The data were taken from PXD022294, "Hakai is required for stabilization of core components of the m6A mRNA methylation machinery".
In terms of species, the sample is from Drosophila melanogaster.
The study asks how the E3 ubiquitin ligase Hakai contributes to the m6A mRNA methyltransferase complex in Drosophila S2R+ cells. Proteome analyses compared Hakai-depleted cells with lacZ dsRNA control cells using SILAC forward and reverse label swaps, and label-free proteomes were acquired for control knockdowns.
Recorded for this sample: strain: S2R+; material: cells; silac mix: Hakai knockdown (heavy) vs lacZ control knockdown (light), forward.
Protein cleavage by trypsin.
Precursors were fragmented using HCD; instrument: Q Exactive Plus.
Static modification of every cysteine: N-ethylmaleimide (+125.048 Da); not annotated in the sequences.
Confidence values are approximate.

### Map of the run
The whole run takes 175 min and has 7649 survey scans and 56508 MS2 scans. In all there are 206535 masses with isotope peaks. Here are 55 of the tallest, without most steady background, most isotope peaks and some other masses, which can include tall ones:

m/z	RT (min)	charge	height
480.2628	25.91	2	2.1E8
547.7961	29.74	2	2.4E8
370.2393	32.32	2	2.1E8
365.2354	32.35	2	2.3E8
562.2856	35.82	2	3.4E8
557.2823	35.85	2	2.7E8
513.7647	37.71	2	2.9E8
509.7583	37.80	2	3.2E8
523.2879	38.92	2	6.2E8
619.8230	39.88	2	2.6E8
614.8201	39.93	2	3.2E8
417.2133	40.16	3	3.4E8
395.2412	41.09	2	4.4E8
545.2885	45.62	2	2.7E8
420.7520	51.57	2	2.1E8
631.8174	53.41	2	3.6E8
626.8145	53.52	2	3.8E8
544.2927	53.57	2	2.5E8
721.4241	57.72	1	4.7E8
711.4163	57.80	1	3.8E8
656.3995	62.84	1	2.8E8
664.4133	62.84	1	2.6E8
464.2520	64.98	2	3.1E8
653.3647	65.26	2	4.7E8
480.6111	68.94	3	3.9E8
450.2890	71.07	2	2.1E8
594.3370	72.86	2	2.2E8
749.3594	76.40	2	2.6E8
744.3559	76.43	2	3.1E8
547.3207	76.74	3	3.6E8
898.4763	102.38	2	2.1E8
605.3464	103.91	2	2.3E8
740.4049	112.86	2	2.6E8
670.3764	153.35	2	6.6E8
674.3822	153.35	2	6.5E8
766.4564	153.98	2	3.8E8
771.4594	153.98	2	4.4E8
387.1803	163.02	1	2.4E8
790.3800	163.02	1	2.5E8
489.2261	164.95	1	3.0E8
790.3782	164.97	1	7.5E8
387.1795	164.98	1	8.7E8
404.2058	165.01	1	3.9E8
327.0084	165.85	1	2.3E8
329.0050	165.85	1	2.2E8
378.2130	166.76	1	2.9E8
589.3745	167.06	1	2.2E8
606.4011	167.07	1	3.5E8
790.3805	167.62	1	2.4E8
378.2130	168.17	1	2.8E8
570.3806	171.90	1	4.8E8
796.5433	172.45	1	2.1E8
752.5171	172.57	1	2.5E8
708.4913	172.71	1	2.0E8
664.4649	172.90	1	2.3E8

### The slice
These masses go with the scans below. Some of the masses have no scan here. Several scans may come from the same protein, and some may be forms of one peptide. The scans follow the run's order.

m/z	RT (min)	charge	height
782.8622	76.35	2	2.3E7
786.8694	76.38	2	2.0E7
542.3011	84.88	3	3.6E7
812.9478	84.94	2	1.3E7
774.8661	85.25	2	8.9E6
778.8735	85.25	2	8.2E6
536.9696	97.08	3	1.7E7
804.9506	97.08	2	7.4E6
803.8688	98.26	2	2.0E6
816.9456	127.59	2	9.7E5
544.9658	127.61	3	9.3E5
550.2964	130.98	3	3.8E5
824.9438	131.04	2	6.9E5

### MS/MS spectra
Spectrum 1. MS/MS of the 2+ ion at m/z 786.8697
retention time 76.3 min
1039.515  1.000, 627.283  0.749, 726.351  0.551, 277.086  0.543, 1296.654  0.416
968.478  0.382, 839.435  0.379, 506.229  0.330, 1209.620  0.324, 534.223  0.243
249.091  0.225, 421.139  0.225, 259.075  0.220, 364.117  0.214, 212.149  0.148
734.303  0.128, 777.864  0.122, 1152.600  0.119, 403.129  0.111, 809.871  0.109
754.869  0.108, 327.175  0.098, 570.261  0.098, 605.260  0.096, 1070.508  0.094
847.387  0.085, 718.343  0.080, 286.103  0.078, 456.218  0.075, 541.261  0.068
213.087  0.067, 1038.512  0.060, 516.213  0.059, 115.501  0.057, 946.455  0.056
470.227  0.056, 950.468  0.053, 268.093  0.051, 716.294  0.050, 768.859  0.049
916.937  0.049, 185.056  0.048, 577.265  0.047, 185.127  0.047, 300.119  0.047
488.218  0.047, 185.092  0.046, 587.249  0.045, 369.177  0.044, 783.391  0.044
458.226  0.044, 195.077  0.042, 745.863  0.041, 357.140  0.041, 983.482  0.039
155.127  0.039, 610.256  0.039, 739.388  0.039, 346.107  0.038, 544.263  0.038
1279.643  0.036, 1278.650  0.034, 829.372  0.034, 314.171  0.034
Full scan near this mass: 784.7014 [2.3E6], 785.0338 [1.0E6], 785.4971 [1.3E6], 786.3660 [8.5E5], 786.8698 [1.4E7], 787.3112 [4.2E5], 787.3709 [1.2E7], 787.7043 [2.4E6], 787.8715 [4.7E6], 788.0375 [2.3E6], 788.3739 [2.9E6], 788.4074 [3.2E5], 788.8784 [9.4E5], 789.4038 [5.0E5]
Annotated peaks: 155.127 is y1 +K[Label:13C(6)15N(2)]; 212.149 is y2 +G; 327.175 is y3 +D; 456.218 is y4 +E; 570.261 is y5 +N; 627.283 is y6 +G; 726.351 is y7 +V; 839.435 is y8 +I; 968.478 is y9 +E; 1039.515 is y10 +A; 1152.600 is y11 +I; 1209.620 is y12 +G; 1296.654 is y13 +S; 277.086 is b2 +M[Oxidation]E; 364.117 is b3 +S; 421.139 is b4 +G; 534.223 is b5 +I; 605.260 is b6 +A; 734.303 is b7 +E; 847.387 is b8 +I; 946.455 is b9 +V; 610.256 is y6-NH3; 950.468 is y9-H2O; 1278.650 is y13-H2O; 213.087 is b2-CH4SO; 259.075 is b2-H2O; 300.119 is b3-CH4SO; 346.107 is b3-H2O; 357.140 is b4-CH4SO; 403.129 is b4-H2O; 470.227 is b5-CH4SO; 516.213 is b5-H2O; 541.261 is b6-CH4SO; 587.249 is b6-H2O; 716.294 is b7-H2O; 783.391 is b8-CH4SO; 829.372 is b8-H2O; 249.091 is a2; 506.229 is a5; 577.265 is a6; 754.869 is prec-CH4SO++; 777.864 is prec-H2O++; 185.127 is int IA; 314.171 is int IAE; 1279.643 is y13-H2O isotope
Proposed peptides: {"M[Oxidation]ESGIAEIVGNEDGK[Label:13C(6)15N(2)]": "99%"}
From: EG:22E5.5 protein (EG:22E5.5, Q7K7B5)

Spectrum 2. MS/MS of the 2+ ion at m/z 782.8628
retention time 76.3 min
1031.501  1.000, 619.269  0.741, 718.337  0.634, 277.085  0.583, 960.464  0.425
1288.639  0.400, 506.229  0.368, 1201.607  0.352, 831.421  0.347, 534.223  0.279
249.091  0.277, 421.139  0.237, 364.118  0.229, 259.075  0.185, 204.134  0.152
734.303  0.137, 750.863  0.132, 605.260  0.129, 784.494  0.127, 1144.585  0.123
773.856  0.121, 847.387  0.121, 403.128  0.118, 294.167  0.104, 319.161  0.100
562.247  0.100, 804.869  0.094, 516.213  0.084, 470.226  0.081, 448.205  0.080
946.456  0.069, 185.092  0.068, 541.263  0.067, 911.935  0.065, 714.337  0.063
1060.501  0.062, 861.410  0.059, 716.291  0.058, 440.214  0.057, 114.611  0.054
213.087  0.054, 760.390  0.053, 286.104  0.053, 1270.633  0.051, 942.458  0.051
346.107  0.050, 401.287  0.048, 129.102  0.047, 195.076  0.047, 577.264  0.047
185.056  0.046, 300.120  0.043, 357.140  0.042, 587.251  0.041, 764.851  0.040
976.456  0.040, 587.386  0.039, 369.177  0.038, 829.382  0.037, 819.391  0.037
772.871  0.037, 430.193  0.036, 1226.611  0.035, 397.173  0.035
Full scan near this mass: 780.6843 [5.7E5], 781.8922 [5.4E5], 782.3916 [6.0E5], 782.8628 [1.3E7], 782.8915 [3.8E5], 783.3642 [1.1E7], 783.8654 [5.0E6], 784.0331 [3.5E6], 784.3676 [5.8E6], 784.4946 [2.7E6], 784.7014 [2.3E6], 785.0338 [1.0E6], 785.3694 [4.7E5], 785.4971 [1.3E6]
Compared with scan 1, this peptide measures about 8.01 Da lighter. The peaks in common include scan 1's b2, b3, b4, b5, b6, b7, b8 and b9. Moved by the same mass: that scan's y2 to 204.134, y3 to 319.161, y4 to 448.205, y5 to 562.247, y6 to 619.269.
Annotated peaks: 204.134 is y2 +GK; 319.161 is y3 +D; 448.205 is y4 +E; 562.247 is y5 +N; 619.269 is y6 +G; 718.337 is y7 +V; 831.421 is y8 +I; 960.464 is y9 +E; 1031.501 is y10 +A; 1144.585 is y11 +I; 1201.607 is y12 +G; 1288.639 is y13 +S; 277.085 is b2 +M[Oxidation]E; 364.118 is b3 +S; 421.139 is b4 +G; 534.223 is b5 +I; 605.260 is b6 +A; 734.303 is b7 +E; 847.387 is b8 +I; 946.456 is b9 +V; 129.102 is y1-H2O; 430.193 is y4-H2O; 942.458 is y9-H2O; 1270.633 is y13-H2O; 213.087 is b2-CH4SO; 259.075 is b2-H2O; 300.120 is b3-CH4SO; 346.107 is b3-H2O; 357.140 is b4-CH4SO; 403.128 is b4-H2O; 470.226 is b5-CH4SO; 516.213 is b5-H2O; 541.263 is b6-CH4SO; 587.251 is b6-H2O; 716.291 is b7-H2O; 829.382 is b8-H2O; 249.091 is a2; 506.229 is a5; 577.264 is a6; 819.391 is a8; 750.863 is prec-CH4SO++; 773.856 is prec-H2O++
Proposed peptides: {"M[Oxidation]ESGIAEIVGNEDGK": "99%"}
From: EG:22E5.5 protein (EG:22E5.5, Q7K7B5)

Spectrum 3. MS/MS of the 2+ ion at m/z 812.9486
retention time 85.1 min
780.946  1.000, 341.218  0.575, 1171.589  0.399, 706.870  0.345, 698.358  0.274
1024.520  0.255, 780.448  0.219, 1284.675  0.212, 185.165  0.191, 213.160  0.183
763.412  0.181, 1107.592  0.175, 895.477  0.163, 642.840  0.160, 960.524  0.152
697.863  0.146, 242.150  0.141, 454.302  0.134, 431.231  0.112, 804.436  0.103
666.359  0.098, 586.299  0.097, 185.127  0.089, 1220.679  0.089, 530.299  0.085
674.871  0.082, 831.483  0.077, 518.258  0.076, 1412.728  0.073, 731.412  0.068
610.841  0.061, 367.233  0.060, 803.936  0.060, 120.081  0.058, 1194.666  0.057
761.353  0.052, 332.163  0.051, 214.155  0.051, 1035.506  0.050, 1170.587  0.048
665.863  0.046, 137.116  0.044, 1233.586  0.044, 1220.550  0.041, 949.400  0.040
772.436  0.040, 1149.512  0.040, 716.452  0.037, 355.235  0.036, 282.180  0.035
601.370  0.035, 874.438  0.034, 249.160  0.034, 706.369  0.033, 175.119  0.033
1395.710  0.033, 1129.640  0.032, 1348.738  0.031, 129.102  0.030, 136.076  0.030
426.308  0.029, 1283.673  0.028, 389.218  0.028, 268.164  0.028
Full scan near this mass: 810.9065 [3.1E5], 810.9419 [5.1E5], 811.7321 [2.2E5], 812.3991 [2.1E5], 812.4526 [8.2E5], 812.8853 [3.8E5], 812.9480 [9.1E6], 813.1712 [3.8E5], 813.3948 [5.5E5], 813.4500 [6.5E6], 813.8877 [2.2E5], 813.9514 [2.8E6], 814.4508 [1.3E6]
Annotated peaks: 185.127 is y1 +R[Label:13C(6)15N(4)]; 332.163 is y2 +M[Oxidation]; 431.231 is y3 +V; 530.299 is y4 +V; 780.448 is y6 +NK[Label:13C(6)15N(2)]; 895.477 is y7 +D; 1024.520 is y8 +E; 1171.589 is y9 +F; 586.299 is y9++; 1284.675 is y10 +L; 642.840 is y10++; 1412.728 is y11 +Q; 706.870 is y11++; 763.412 is y12++ +L; 213.160 is b2 +VL; 341.218 is b3 +Q; 454.302 is b4 +L; 601.370 is b5 +F; 1194.666 is b10; 268.164 is y2-CH4SO; 367.233 is y3-CH4SO; 716.452 is y6-CH4SO; 831.483 is y7-CH4SO; 960.524 is y8-CH4SO; 1107.592 is y9-CH4SO; 1220.679 is y10-CH4SO; 610.841 is y10-CH4SO++; 1348.738 is y11-CH4SO; 1395.710 is y11-NH3; 674.871 is y11-CH4SO++; 697.863 is y11-H2O++; 698.358 is y11-NH3++; 731.412 is y12-CH4SO++; 185.165 is a2; 426.308 is a4; 780.946 is prec-CH4SO++; 803.936 is prec-H2O++; 804.436 is prec-NH3++; 214.155 is int LQ-CO; 242.150 is int LQ; 355.235 is int LQL; 389.218 is int QLF; 518.258 is int QLFE; 120.081 is immonium F
Proposed peptides: {"VLQLFEDNK[Label:13C(6)15N(2)]VVM[Oxidation]R[Label:13C(6)15N(4)]": "99%"}
From: EG:22E5.5 protein (EG:22E5.5, Q7K7B5)

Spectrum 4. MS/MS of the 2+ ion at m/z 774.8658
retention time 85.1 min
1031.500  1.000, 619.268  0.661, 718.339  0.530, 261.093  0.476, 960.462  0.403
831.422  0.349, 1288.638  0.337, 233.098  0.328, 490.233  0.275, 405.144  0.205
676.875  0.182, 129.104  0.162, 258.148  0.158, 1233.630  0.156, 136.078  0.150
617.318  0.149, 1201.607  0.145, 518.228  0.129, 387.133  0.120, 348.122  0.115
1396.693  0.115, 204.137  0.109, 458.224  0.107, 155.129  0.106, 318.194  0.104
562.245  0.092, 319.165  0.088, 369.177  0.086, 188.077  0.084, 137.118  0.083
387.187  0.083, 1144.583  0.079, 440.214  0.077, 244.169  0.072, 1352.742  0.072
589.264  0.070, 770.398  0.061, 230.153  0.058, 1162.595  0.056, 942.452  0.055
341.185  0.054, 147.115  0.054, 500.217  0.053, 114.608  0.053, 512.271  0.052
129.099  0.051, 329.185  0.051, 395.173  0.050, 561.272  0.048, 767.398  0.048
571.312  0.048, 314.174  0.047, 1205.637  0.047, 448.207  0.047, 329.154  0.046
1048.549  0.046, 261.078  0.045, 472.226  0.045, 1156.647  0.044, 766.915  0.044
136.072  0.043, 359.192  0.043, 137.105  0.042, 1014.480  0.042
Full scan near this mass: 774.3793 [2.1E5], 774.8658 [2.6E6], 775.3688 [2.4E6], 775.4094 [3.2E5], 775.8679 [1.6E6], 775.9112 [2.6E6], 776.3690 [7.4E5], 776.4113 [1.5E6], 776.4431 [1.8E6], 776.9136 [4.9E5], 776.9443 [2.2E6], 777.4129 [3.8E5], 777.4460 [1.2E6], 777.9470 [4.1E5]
Against scan 2, this peptide measures about 15.99 Da lighter. Shared peaks include scan 2's y6, y7, y8, y9, y10, y11, y12 and y13. Shifted by that mass: scan 2's b2 to 261.093, b3 to 348.122, b4 to 405.144, b5 to 518.228, b6 to 589.264.
Annotated peaks: 147.115 is y1 +K; 204.137 is y2 +G; 319.165 is y3 +D; 448.207 is y4 +E; 562.245 is y5 +N; 619.268 is y6 +G; 718.339 is y7 +V; 831.422 is y8 +I; 960.462 is y9 +E; 1031.500 is y10 +A; 1144.583 is y11 +I; 1201.607 is y12 +G; 1288.638 is y13 +S; 261.093 is b2 +ME; 348.122 is b3 +S; 405.144 is b4 +G; 518.228 is b5 +I; 589.264 is b6 +A; 942.452 is y9-H2O; 472.226 is y9-NH3++; 1014.480 is y10-NH3; 387.133 is b4-H2O; 500.217 is b5-H2O; 233.098 is a2; 490.233 is a5; 561.272 is a6; 387.187 is int ESGI
Proposed peptides: {"MESGIAEIVGNEDGK": "99%"}
From: EG:22E5.5 protein (EG:22E5.5, Q7K7B5)

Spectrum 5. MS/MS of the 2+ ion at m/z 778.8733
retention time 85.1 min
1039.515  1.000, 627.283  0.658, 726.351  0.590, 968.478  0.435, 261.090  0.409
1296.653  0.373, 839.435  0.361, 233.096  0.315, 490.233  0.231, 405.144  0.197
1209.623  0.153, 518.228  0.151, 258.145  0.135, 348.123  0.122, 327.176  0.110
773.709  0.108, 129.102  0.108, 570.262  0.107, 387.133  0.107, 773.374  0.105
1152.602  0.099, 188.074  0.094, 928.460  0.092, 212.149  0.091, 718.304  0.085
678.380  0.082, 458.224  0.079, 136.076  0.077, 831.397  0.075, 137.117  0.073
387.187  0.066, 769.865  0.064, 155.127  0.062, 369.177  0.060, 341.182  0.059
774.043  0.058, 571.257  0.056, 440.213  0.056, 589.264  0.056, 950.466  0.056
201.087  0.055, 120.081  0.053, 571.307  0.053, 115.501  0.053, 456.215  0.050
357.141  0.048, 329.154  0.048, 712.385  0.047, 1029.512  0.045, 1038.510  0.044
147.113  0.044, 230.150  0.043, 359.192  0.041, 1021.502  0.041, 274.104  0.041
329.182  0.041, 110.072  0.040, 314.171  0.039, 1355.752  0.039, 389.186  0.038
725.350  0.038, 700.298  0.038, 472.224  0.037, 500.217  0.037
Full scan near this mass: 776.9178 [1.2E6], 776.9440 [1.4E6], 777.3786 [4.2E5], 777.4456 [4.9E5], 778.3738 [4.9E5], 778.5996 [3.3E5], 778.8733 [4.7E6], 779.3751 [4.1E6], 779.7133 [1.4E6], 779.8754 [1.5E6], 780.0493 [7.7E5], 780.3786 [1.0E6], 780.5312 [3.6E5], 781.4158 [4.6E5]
Relative to scan 4, this peptide measures about 8.01 Da heavier. Shared peaks include scan 4's b2, b3, b4, b5 and b6. Shifted by that mass: scan 4's y1 to 155.127, y2 to 212.149, y3 to 327.176, y4 to 456.215, y5 to 570.262.
Annotated peaks: 155.127 is y1 +K[Label:13C(6)15N(2)]; 212.149 is y2 +G; 327.176 is y3 +D; 456.215 is y4 +E; 570.262 is y5 +N; 627.283 is y6 +G; 726.351 is y7 +V; 839.435 is y8 +I; 968.478 is y9 +E; 1039.515 is y10 +A; 1152.602 is y11 +I; 1209.623 is y12 +G; 1296.653 is y13 +S; 261.090 is b2 +ME; 348.123 is b3 +S; 405.144 is b4 +G; 518.228 is b5 +I; 589.264 is b6 +A; 718.304 is b7 +E; 831.397 is b8 +I; 137.117 is y1-H2O; 950.466 is y9-H2O; 1021.502 is y10-H2O; 387.133 is b4-H2O; 500.217 is b5-H2O; 571.257 is b6-H2O; 700.298 is b7-H2O; 233.096 is a2; 490.233 is a5; 769.865 is prec-H2O++; 201.087 is int AE; 258.145 is int SGI; 274.104 is int ESG; 314.171 is int IAE; 329.182 is int SGIA; 387.187 is int ESGI
Proposed peptides: {"MESGIAEIVGNEDGK[Label:13C(6)15N(2)]": "99%"}
From: EG:22E5.5 protein (EG:22E5.5, Q7K7B5)

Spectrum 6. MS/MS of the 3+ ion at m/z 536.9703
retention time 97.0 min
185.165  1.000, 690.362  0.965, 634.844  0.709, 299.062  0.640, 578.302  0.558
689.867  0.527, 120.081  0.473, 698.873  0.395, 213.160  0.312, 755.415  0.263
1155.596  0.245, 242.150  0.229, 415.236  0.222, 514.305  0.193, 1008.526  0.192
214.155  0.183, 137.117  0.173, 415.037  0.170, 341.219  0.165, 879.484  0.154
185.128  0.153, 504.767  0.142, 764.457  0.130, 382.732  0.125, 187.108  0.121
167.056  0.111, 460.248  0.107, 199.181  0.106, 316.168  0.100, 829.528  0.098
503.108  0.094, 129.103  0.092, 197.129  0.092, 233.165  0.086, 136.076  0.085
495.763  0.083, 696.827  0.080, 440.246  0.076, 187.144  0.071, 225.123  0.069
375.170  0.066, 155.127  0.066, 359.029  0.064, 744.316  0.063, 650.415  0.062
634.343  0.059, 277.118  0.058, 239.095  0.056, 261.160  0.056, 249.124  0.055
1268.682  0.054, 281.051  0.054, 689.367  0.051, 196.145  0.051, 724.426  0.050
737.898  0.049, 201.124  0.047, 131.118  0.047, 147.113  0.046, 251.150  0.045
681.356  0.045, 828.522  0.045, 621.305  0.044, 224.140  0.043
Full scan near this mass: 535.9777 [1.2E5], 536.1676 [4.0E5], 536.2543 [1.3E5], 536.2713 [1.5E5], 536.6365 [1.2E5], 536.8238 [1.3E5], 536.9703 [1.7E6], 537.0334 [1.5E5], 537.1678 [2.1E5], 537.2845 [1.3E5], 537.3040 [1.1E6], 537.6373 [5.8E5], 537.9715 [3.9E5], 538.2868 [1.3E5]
Relative to scan 3, this peptide measures about 15.99 Da lighter. The peaks in common include scan 3's b2, b3 and y1. Shifted by that mass: scan 3's y2 to 316.168, y3 to 415.236, y4 to 514.305, y6 to 764.457, y7 to 879.484.
Annotated peaks: 185.128 is y1 +R[Label:13C(6)15N(4)]; 316.168 is y2 +M; 415.236 is y3 +V; 514.305 is y4 +V; 650.415 is y5 +K[Label:13C(6)15N(2)]; 764.457 is y6 +N; 382.732 is y6++; 879.484 is y7 +D; 440.246 is y7++; 1008.526 is y8 +E; 504.767 is y8++; 1155.596 is y9 +F; 578.302 is y9++; 1268.682 is y10 +L; 634.844 is y10++; 698.873 is y11++ +Q; 755.415 is y12++ +L; 213.160 is b2 +VL; 341.219 is b3 +Q; 495.763 is y8-H2O++; 689.867 is y11-H2O++; 690.362 is y11-NH3++; 185.165 is a2; 214.155 is int LQ-CO; 233.165 is int LF-CO; 242.150 is int LQ; 249.124 is int FE-CO; 261.160 is int LF; 277.118 is int FE; 120.081 is immonium F
Proposed peptides: {"VLQLFEDNK[Label:13C(6)15N(2)]VVMR[Label:13C(6)15N(4)]": "99%"}
From: EG:22E5.5 protein (EG:22E5.5, Q7K7B5)

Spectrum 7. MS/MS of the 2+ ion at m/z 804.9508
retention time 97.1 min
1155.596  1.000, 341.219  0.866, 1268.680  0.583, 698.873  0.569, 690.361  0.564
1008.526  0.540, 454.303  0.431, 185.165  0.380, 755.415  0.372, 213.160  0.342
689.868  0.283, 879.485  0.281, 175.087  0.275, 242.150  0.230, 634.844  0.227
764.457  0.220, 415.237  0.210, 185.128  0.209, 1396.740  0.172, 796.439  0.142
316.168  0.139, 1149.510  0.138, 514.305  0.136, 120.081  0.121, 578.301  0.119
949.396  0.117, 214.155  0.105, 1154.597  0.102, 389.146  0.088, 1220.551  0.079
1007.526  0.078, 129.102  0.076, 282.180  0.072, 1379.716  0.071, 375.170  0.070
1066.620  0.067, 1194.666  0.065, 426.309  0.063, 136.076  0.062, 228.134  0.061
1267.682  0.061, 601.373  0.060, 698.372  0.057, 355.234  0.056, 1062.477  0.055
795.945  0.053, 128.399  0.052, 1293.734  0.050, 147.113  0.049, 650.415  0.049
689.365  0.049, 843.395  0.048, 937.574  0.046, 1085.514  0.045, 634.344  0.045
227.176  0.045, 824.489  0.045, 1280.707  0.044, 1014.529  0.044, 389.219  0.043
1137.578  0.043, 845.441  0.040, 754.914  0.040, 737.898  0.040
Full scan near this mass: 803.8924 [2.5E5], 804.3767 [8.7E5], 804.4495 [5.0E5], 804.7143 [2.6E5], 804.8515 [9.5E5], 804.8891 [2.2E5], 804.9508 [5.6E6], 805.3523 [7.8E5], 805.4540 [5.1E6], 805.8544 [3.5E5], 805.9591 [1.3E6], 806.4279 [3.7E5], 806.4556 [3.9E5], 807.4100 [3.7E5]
Same neutral mass as scan 6, in a different charge state and at about the same time. Recurring here: scan 6's y7, y8, y9, y9++, y10, y10++, y11++ and y12++.
Annotated peaks: 185.128 is y1 +R[Label:13C(6)15N(4)]; 316.168 is y2 +M; 415.237 is y3 +V; 514.305 is y4 +V; 650.415 is y5 +K[Label:13C(6)15N(2)]; 764.457 is y6 +N; 879.485 is y7 +D; 1008.526 is y8 +E; 1155.596 is y9 +F; 578.301 is y9++; 1268.680 is y10 +L; 634.844 is y10++; 1396.740 is y11 +Q; 698.873 is y11++; 755.415 is y12++ +L; 213.160 is b2 +VL; 341.219 is b3 +Q; 454.303 is b4 +L; 601.373 is b5 +F; 845.441 is b7 +ED; 1194.666 is b10 +NK[Label:13C(6)15N(2)]V; 1293.734 is b11 +V; 1137.578 is y9-H2O; 1379.716 is y11-NH3; 689.868 is y11-H2O++; 690.361 is y11-NH3++; 185.165 is a2; 426.309 is a4; 795.945 is prec-H2O++; 796.439 is prec-NH3++; 214.155 is int LQ-CO; 242.150 is int LQ; 355.234 is int LQL; 389.219 is int QLF; 120.081 is immonium F
Proposed peptides: {"VLQLFEDNK[Label:13C(6)15N(2)]VVMR[Label:13C(6)15N(4)]": "99%"}
From: EG:22E5.5 protein (EG:22E5.5, Q7K7B5)

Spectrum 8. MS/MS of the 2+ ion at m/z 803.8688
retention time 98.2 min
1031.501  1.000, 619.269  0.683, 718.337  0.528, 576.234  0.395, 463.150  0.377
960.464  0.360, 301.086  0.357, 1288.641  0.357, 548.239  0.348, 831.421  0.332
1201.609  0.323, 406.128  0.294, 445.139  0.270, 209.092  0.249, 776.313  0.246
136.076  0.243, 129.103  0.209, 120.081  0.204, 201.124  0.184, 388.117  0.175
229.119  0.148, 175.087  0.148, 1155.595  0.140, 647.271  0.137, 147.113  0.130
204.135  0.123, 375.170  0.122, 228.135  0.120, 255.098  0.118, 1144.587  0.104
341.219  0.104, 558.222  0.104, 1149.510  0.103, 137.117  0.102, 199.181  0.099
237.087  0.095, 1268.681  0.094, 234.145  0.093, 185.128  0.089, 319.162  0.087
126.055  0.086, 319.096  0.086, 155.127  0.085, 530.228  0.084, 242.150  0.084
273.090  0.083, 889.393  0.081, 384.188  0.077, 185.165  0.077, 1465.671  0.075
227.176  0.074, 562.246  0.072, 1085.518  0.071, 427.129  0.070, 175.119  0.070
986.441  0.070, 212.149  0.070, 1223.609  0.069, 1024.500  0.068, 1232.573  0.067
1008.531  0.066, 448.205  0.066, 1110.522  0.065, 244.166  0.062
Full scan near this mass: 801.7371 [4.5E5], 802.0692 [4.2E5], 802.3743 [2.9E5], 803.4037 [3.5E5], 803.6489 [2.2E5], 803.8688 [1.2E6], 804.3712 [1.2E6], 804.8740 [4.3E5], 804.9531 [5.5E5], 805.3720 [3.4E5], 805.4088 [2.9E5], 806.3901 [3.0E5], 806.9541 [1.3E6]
Against scan 2, the neutral mass is about 42.01 Da heavier. Shared peaks include scan 2's y6, y7, y8, y9, y10, y11, y12 and y13. Shifted by that mass: scan 2's b2 to 319.096, b3 to 406.128, b4 to 463.150, b5 to 576.234, b6 to 647.271.
Annotated peaks: 147.113 is y1 +K; 204.135 is y2 +G; 319.162 is y3 +D; 448.205 is y4 +E; 562.246 is y5 +N; 619.269 is y6 +G; 718.337 is y7 +V; 831.421 is y8 +I; 960.464 is y9 +E; 1031.501 is y10 +A; 1144.587 is y11 +I; 1201.609 is y12 +G; 1288.641 is y13 +S; 319.096 is b2 +[Acetyl]-M[Oxidation]E; 406.128 is b3 +S; 463.150 is b4 +G; 576.234 is b5 +I; 647.271 is b6 +A; 776.313 is b7 +E; 889.393 is b8 +I; 129.103 is y1-H2O; 255.098 is b2-CH4SO; 301.086 is b2-H2O; 388.117 is b3-H2O; 445.139 is b4-H2O; 558.222 is b5-H2O; 548.239 is a5; 185.128 is int IA; 242.150 is int GIA
Proposed peptides: {"[Acetyl]-M[Oxidation]ESGIAEIVGNEDGK": "85%", "another sequence or form": "15%"}
From: EG:22E5.5 protein (EG:22E5.5, Q7K7B5)

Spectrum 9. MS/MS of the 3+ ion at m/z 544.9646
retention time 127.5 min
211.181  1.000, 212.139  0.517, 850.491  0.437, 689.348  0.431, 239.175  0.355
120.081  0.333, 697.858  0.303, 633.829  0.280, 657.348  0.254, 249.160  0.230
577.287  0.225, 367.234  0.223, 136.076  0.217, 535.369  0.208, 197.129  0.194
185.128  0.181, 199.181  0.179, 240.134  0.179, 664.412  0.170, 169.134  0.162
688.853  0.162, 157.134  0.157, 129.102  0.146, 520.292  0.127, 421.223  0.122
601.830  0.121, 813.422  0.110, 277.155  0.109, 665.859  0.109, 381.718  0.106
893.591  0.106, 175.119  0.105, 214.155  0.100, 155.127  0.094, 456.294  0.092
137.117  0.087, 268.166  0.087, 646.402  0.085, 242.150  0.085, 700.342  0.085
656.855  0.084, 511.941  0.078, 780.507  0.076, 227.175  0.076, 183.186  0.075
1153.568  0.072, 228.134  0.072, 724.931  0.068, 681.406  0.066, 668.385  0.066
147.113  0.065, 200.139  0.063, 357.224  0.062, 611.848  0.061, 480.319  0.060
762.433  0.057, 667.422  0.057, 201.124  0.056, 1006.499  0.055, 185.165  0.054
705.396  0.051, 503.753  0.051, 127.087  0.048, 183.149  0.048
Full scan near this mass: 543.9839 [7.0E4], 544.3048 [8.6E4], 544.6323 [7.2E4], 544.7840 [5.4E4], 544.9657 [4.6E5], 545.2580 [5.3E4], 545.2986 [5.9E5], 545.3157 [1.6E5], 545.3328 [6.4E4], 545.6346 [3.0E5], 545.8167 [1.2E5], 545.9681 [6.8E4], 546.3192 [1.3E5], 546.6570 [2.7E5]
Annotated peaks: 175.119 is y1 +R; 421.223 is y3 +VM[Oxidation]; 520.292 is y4 +V; 762.433 is y6 +NK; 381.718 is y6++; 1006.499 is y8 +ED; 503.753 is y8++; 1153.568 is y9 +F; 577.287 is y9++; 633.829 is y10++ +L; 697.858 is y11++ +Q; 239.175 is b2 +[Delta:H(2)C(2)]-VL; 367.234 is b3 +Q; 480.319 is b4 +L; 357.224 is y3-CH4SO; 456.294 is y4-CH4SO; 601.830 is y10-CH4SO++; 665.859 is y11-CH4SO++; 688.853 is y11-H2O++; 689.348 is y11-NH3++; 211.181 is a2; 214.155 is int LQ-CO; 242.150 is int LQ; 120.081 is immonium F
Proposed peptides: {"[Delta:H(2)C(2)]-VLQLFEDNKVVM[Oxidation]R": "75%", "another sequence or form": "25%"}
From: EG:22E5.5 protein (EG:22E5.5, Q7K7B5), if the peptide is right

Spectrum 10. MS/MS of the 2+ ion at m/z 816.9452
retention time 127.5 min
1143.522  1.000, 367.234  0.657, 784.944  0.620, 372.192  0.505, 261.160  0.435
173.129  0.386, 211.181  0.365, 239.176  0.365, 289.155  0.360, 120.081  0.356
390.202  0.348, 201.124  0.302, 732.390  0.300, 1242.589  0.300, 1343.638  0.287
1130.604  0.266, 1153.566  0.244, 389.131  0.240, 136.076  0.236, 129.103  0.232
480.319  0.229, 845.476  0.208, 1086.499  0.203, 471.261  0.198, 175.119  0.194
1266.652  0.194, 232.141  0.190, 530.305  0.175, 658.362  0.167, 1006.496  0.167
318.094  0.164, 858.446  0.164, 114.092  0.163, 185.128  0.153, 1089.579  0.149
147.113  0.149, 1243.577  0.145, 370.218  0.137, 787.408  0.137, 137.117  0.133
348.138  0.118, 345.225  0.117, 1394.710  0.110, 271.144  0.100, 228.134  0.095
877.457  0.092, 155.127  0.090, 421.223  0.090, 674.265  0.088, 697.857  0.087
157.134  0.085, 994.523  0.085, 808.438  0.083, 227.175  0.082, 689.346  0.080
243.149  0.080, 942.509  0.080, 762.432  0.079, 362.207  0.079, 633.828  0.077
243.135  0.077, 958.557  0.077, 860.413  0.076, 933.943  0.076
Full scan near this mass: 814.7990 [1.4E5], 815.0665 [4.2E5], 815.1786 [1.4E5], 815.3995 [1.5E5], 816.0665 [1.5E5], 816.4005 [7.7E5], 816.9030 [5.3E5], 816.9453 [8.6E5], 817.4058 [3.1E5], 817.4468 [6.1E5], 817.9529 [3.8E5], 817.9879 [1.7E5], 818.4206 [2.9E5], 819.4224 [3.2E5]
Annotated peaks: 175.119 is y1 +R; 421.223 is y3 +VM[Oxidation]; 762.432 is y6 +NKV; 877.457 is y7 +D; 1006.496 is y8 +E; 1153.566 is y9 +F; 1266.652 is y10 +L; 633.828 is y10++; 1394.710 is y11 +Q; 697.857 is y11++; 239.176 is b2 +[Delta:H(2)C(2)]-VL; 367.234 is b3 +Q; 480.319 is b4 +L; 689.346 is y11-NH3++; 211.181 is a2; 784.944 is prec-CH4SO++; 372.192 is int LFE-H2O; 390.202 is int LFE; 120.081 is immonium F
Proposed peptides: {"[Delta:H(2)C(2)]-VLQLFEDNKVVM[Oxidation]R": "75%", "another sequence or form": "25%"}
From: EG:22E5.5 protein (EG:22E5.5, Q7K7B5), if the peptide is right

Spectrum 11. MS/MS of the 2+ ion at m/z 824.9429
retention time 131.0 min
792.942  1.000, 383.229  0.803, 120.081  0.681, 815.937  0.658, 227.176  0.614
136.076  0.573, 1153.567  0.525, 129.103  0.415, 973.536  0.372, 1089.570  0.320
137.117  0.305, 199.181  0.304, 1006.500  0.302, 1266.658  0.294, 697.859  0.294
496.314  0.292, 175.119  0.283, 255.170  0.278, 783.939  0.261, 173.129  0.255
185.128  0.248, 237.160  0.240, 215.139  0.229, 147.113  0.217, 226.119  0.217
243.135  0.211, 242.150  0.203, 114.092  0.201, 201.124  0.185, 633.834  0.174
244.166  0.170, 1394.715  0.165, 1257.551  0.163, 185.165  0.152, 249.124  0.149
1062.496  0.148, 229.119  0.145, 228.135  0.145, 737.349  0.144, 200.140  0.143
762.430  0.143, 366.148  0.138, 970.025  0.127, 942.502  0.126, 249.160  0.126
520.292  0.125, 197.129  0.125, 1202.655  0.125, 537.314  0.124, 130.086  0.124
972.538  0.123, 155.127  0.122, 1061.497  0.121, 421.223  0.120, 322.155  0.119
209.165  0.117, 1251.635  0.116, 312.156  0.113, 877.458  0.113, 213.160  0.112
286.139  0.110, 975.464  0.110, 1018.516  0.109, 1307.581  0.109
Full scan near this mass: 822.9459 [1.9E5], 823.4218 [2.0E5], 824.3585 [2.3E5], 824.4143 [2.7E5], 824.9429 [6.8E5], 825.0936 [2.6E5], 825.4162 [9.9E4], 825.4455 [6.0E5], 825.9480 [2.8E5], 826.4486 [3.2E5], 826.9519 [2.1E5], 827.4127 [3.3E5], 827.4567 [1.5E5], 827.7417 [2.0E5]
Annotated peaks: 175.119 is y1 +R; 322.155 is y2 +M[Oxidation]; 421.223 is y3 +V; 520.292 is y4 +V; 762.430 is y6 +NK; 877.458 is y7 +D; 1006.500 is y8 +E; 1153.567 is y9 +F; 1266.658 is y10 +L; 633.834 is y10++; 1394.715 is y11 +Q; 697.859 is y11++; 255.170 is b2 +[Acetyl]-VL; 383.229 is b3 +Q; 496.314 is b4 +L; 942.502 is y8-CH4SO; 1089.570 is y9-CH4SO; 1202.655 is y10-CH4SO; 237.160 is b2-H2O; 114.092 is a1; 227.176 is a2; 792.942 is prec-CH4SO++; 815.937 is prec-H2O++; 242.150 is int LQ; 120.081 is immonium F
Proposed peptides: {"[Acetyl]-VLQLFEDNKVVM[Oxidation]R": "85%", "another sequence or form": "15%"}
From: EG:22E5.5 protein (EG:22E5.5, Q7K7B5)

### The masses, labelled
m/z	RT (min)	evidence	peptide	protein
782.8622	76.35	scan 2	M[Oxidation]ESGIAEIVGNEDGK	EG:22E5.5
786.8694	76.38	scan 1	M[Oxidation]ESGIAEIVGNEDGK[Label:13C(6)15N(2)]	EG:22E5.5
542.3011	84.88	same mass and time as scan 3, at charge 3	VLQLFEDNK[Label:13C(6)15N(2)]VVM[Oxidation]R[Label:13C(6)15N(4)]	EG:22E5.5
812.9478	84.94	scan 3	VLQLFEDNK[Label:13C(6)15N(2)]VVM[Oxidation]R[Label:13C(6)15N(4)]	EG:22E5.5
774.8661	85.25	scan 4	MESGIAEIVGNEDGK	EG:22E5.5
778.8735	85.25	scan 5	MESGIAEIVGNEDGK[Label:13C(6)15N(2)]	EG:22E5.5
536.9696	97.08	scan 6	VLQLFEDNK[Label:13C(6)15N(2)]VVMR[Label:13C(6)15N(4)]	EG:22E5.5
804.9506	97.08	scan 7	VLQLFEDNK[Label:13C(6)15N(2)]VVMR[Label:13C(6)15N(4)]	EG:22E5.5
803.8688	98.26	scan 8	[Acetyl]-M[Oxidation]ESGIAEIVGNEDGK	EG:22E5.5
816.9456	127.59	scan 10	[Delta:H(2)C(2)]-VLQLFEDNKVVM[Oxidation]R (uncertain)	EG:22E5.5, if the peptide is right
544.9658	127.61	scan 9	[Delta:H(2)C(2)]-VLQLFEDNKVVM[Oxidation]R (uncertain)	EG:22E5.5, if the peptide is right
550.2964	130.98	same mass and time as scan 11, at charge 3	[Acetyl]-VLQLFEDNKVVM[Oxidation]R	EG:22E5.5
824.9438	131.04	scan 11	[Acetyl]-VLQLFEDNKVVM[Oxidation]R	EG:22E5.5

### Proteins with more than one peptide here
- Scans 1, 2, 3, 4, 5, 6, 7, 8 and 11: 2 peptides of EG:22E5.5 protein (EG:22E5.5, Q7K7B5). These scans cover residues 438-465 of its 665 residues. Scans 9 and 10 may belong here too.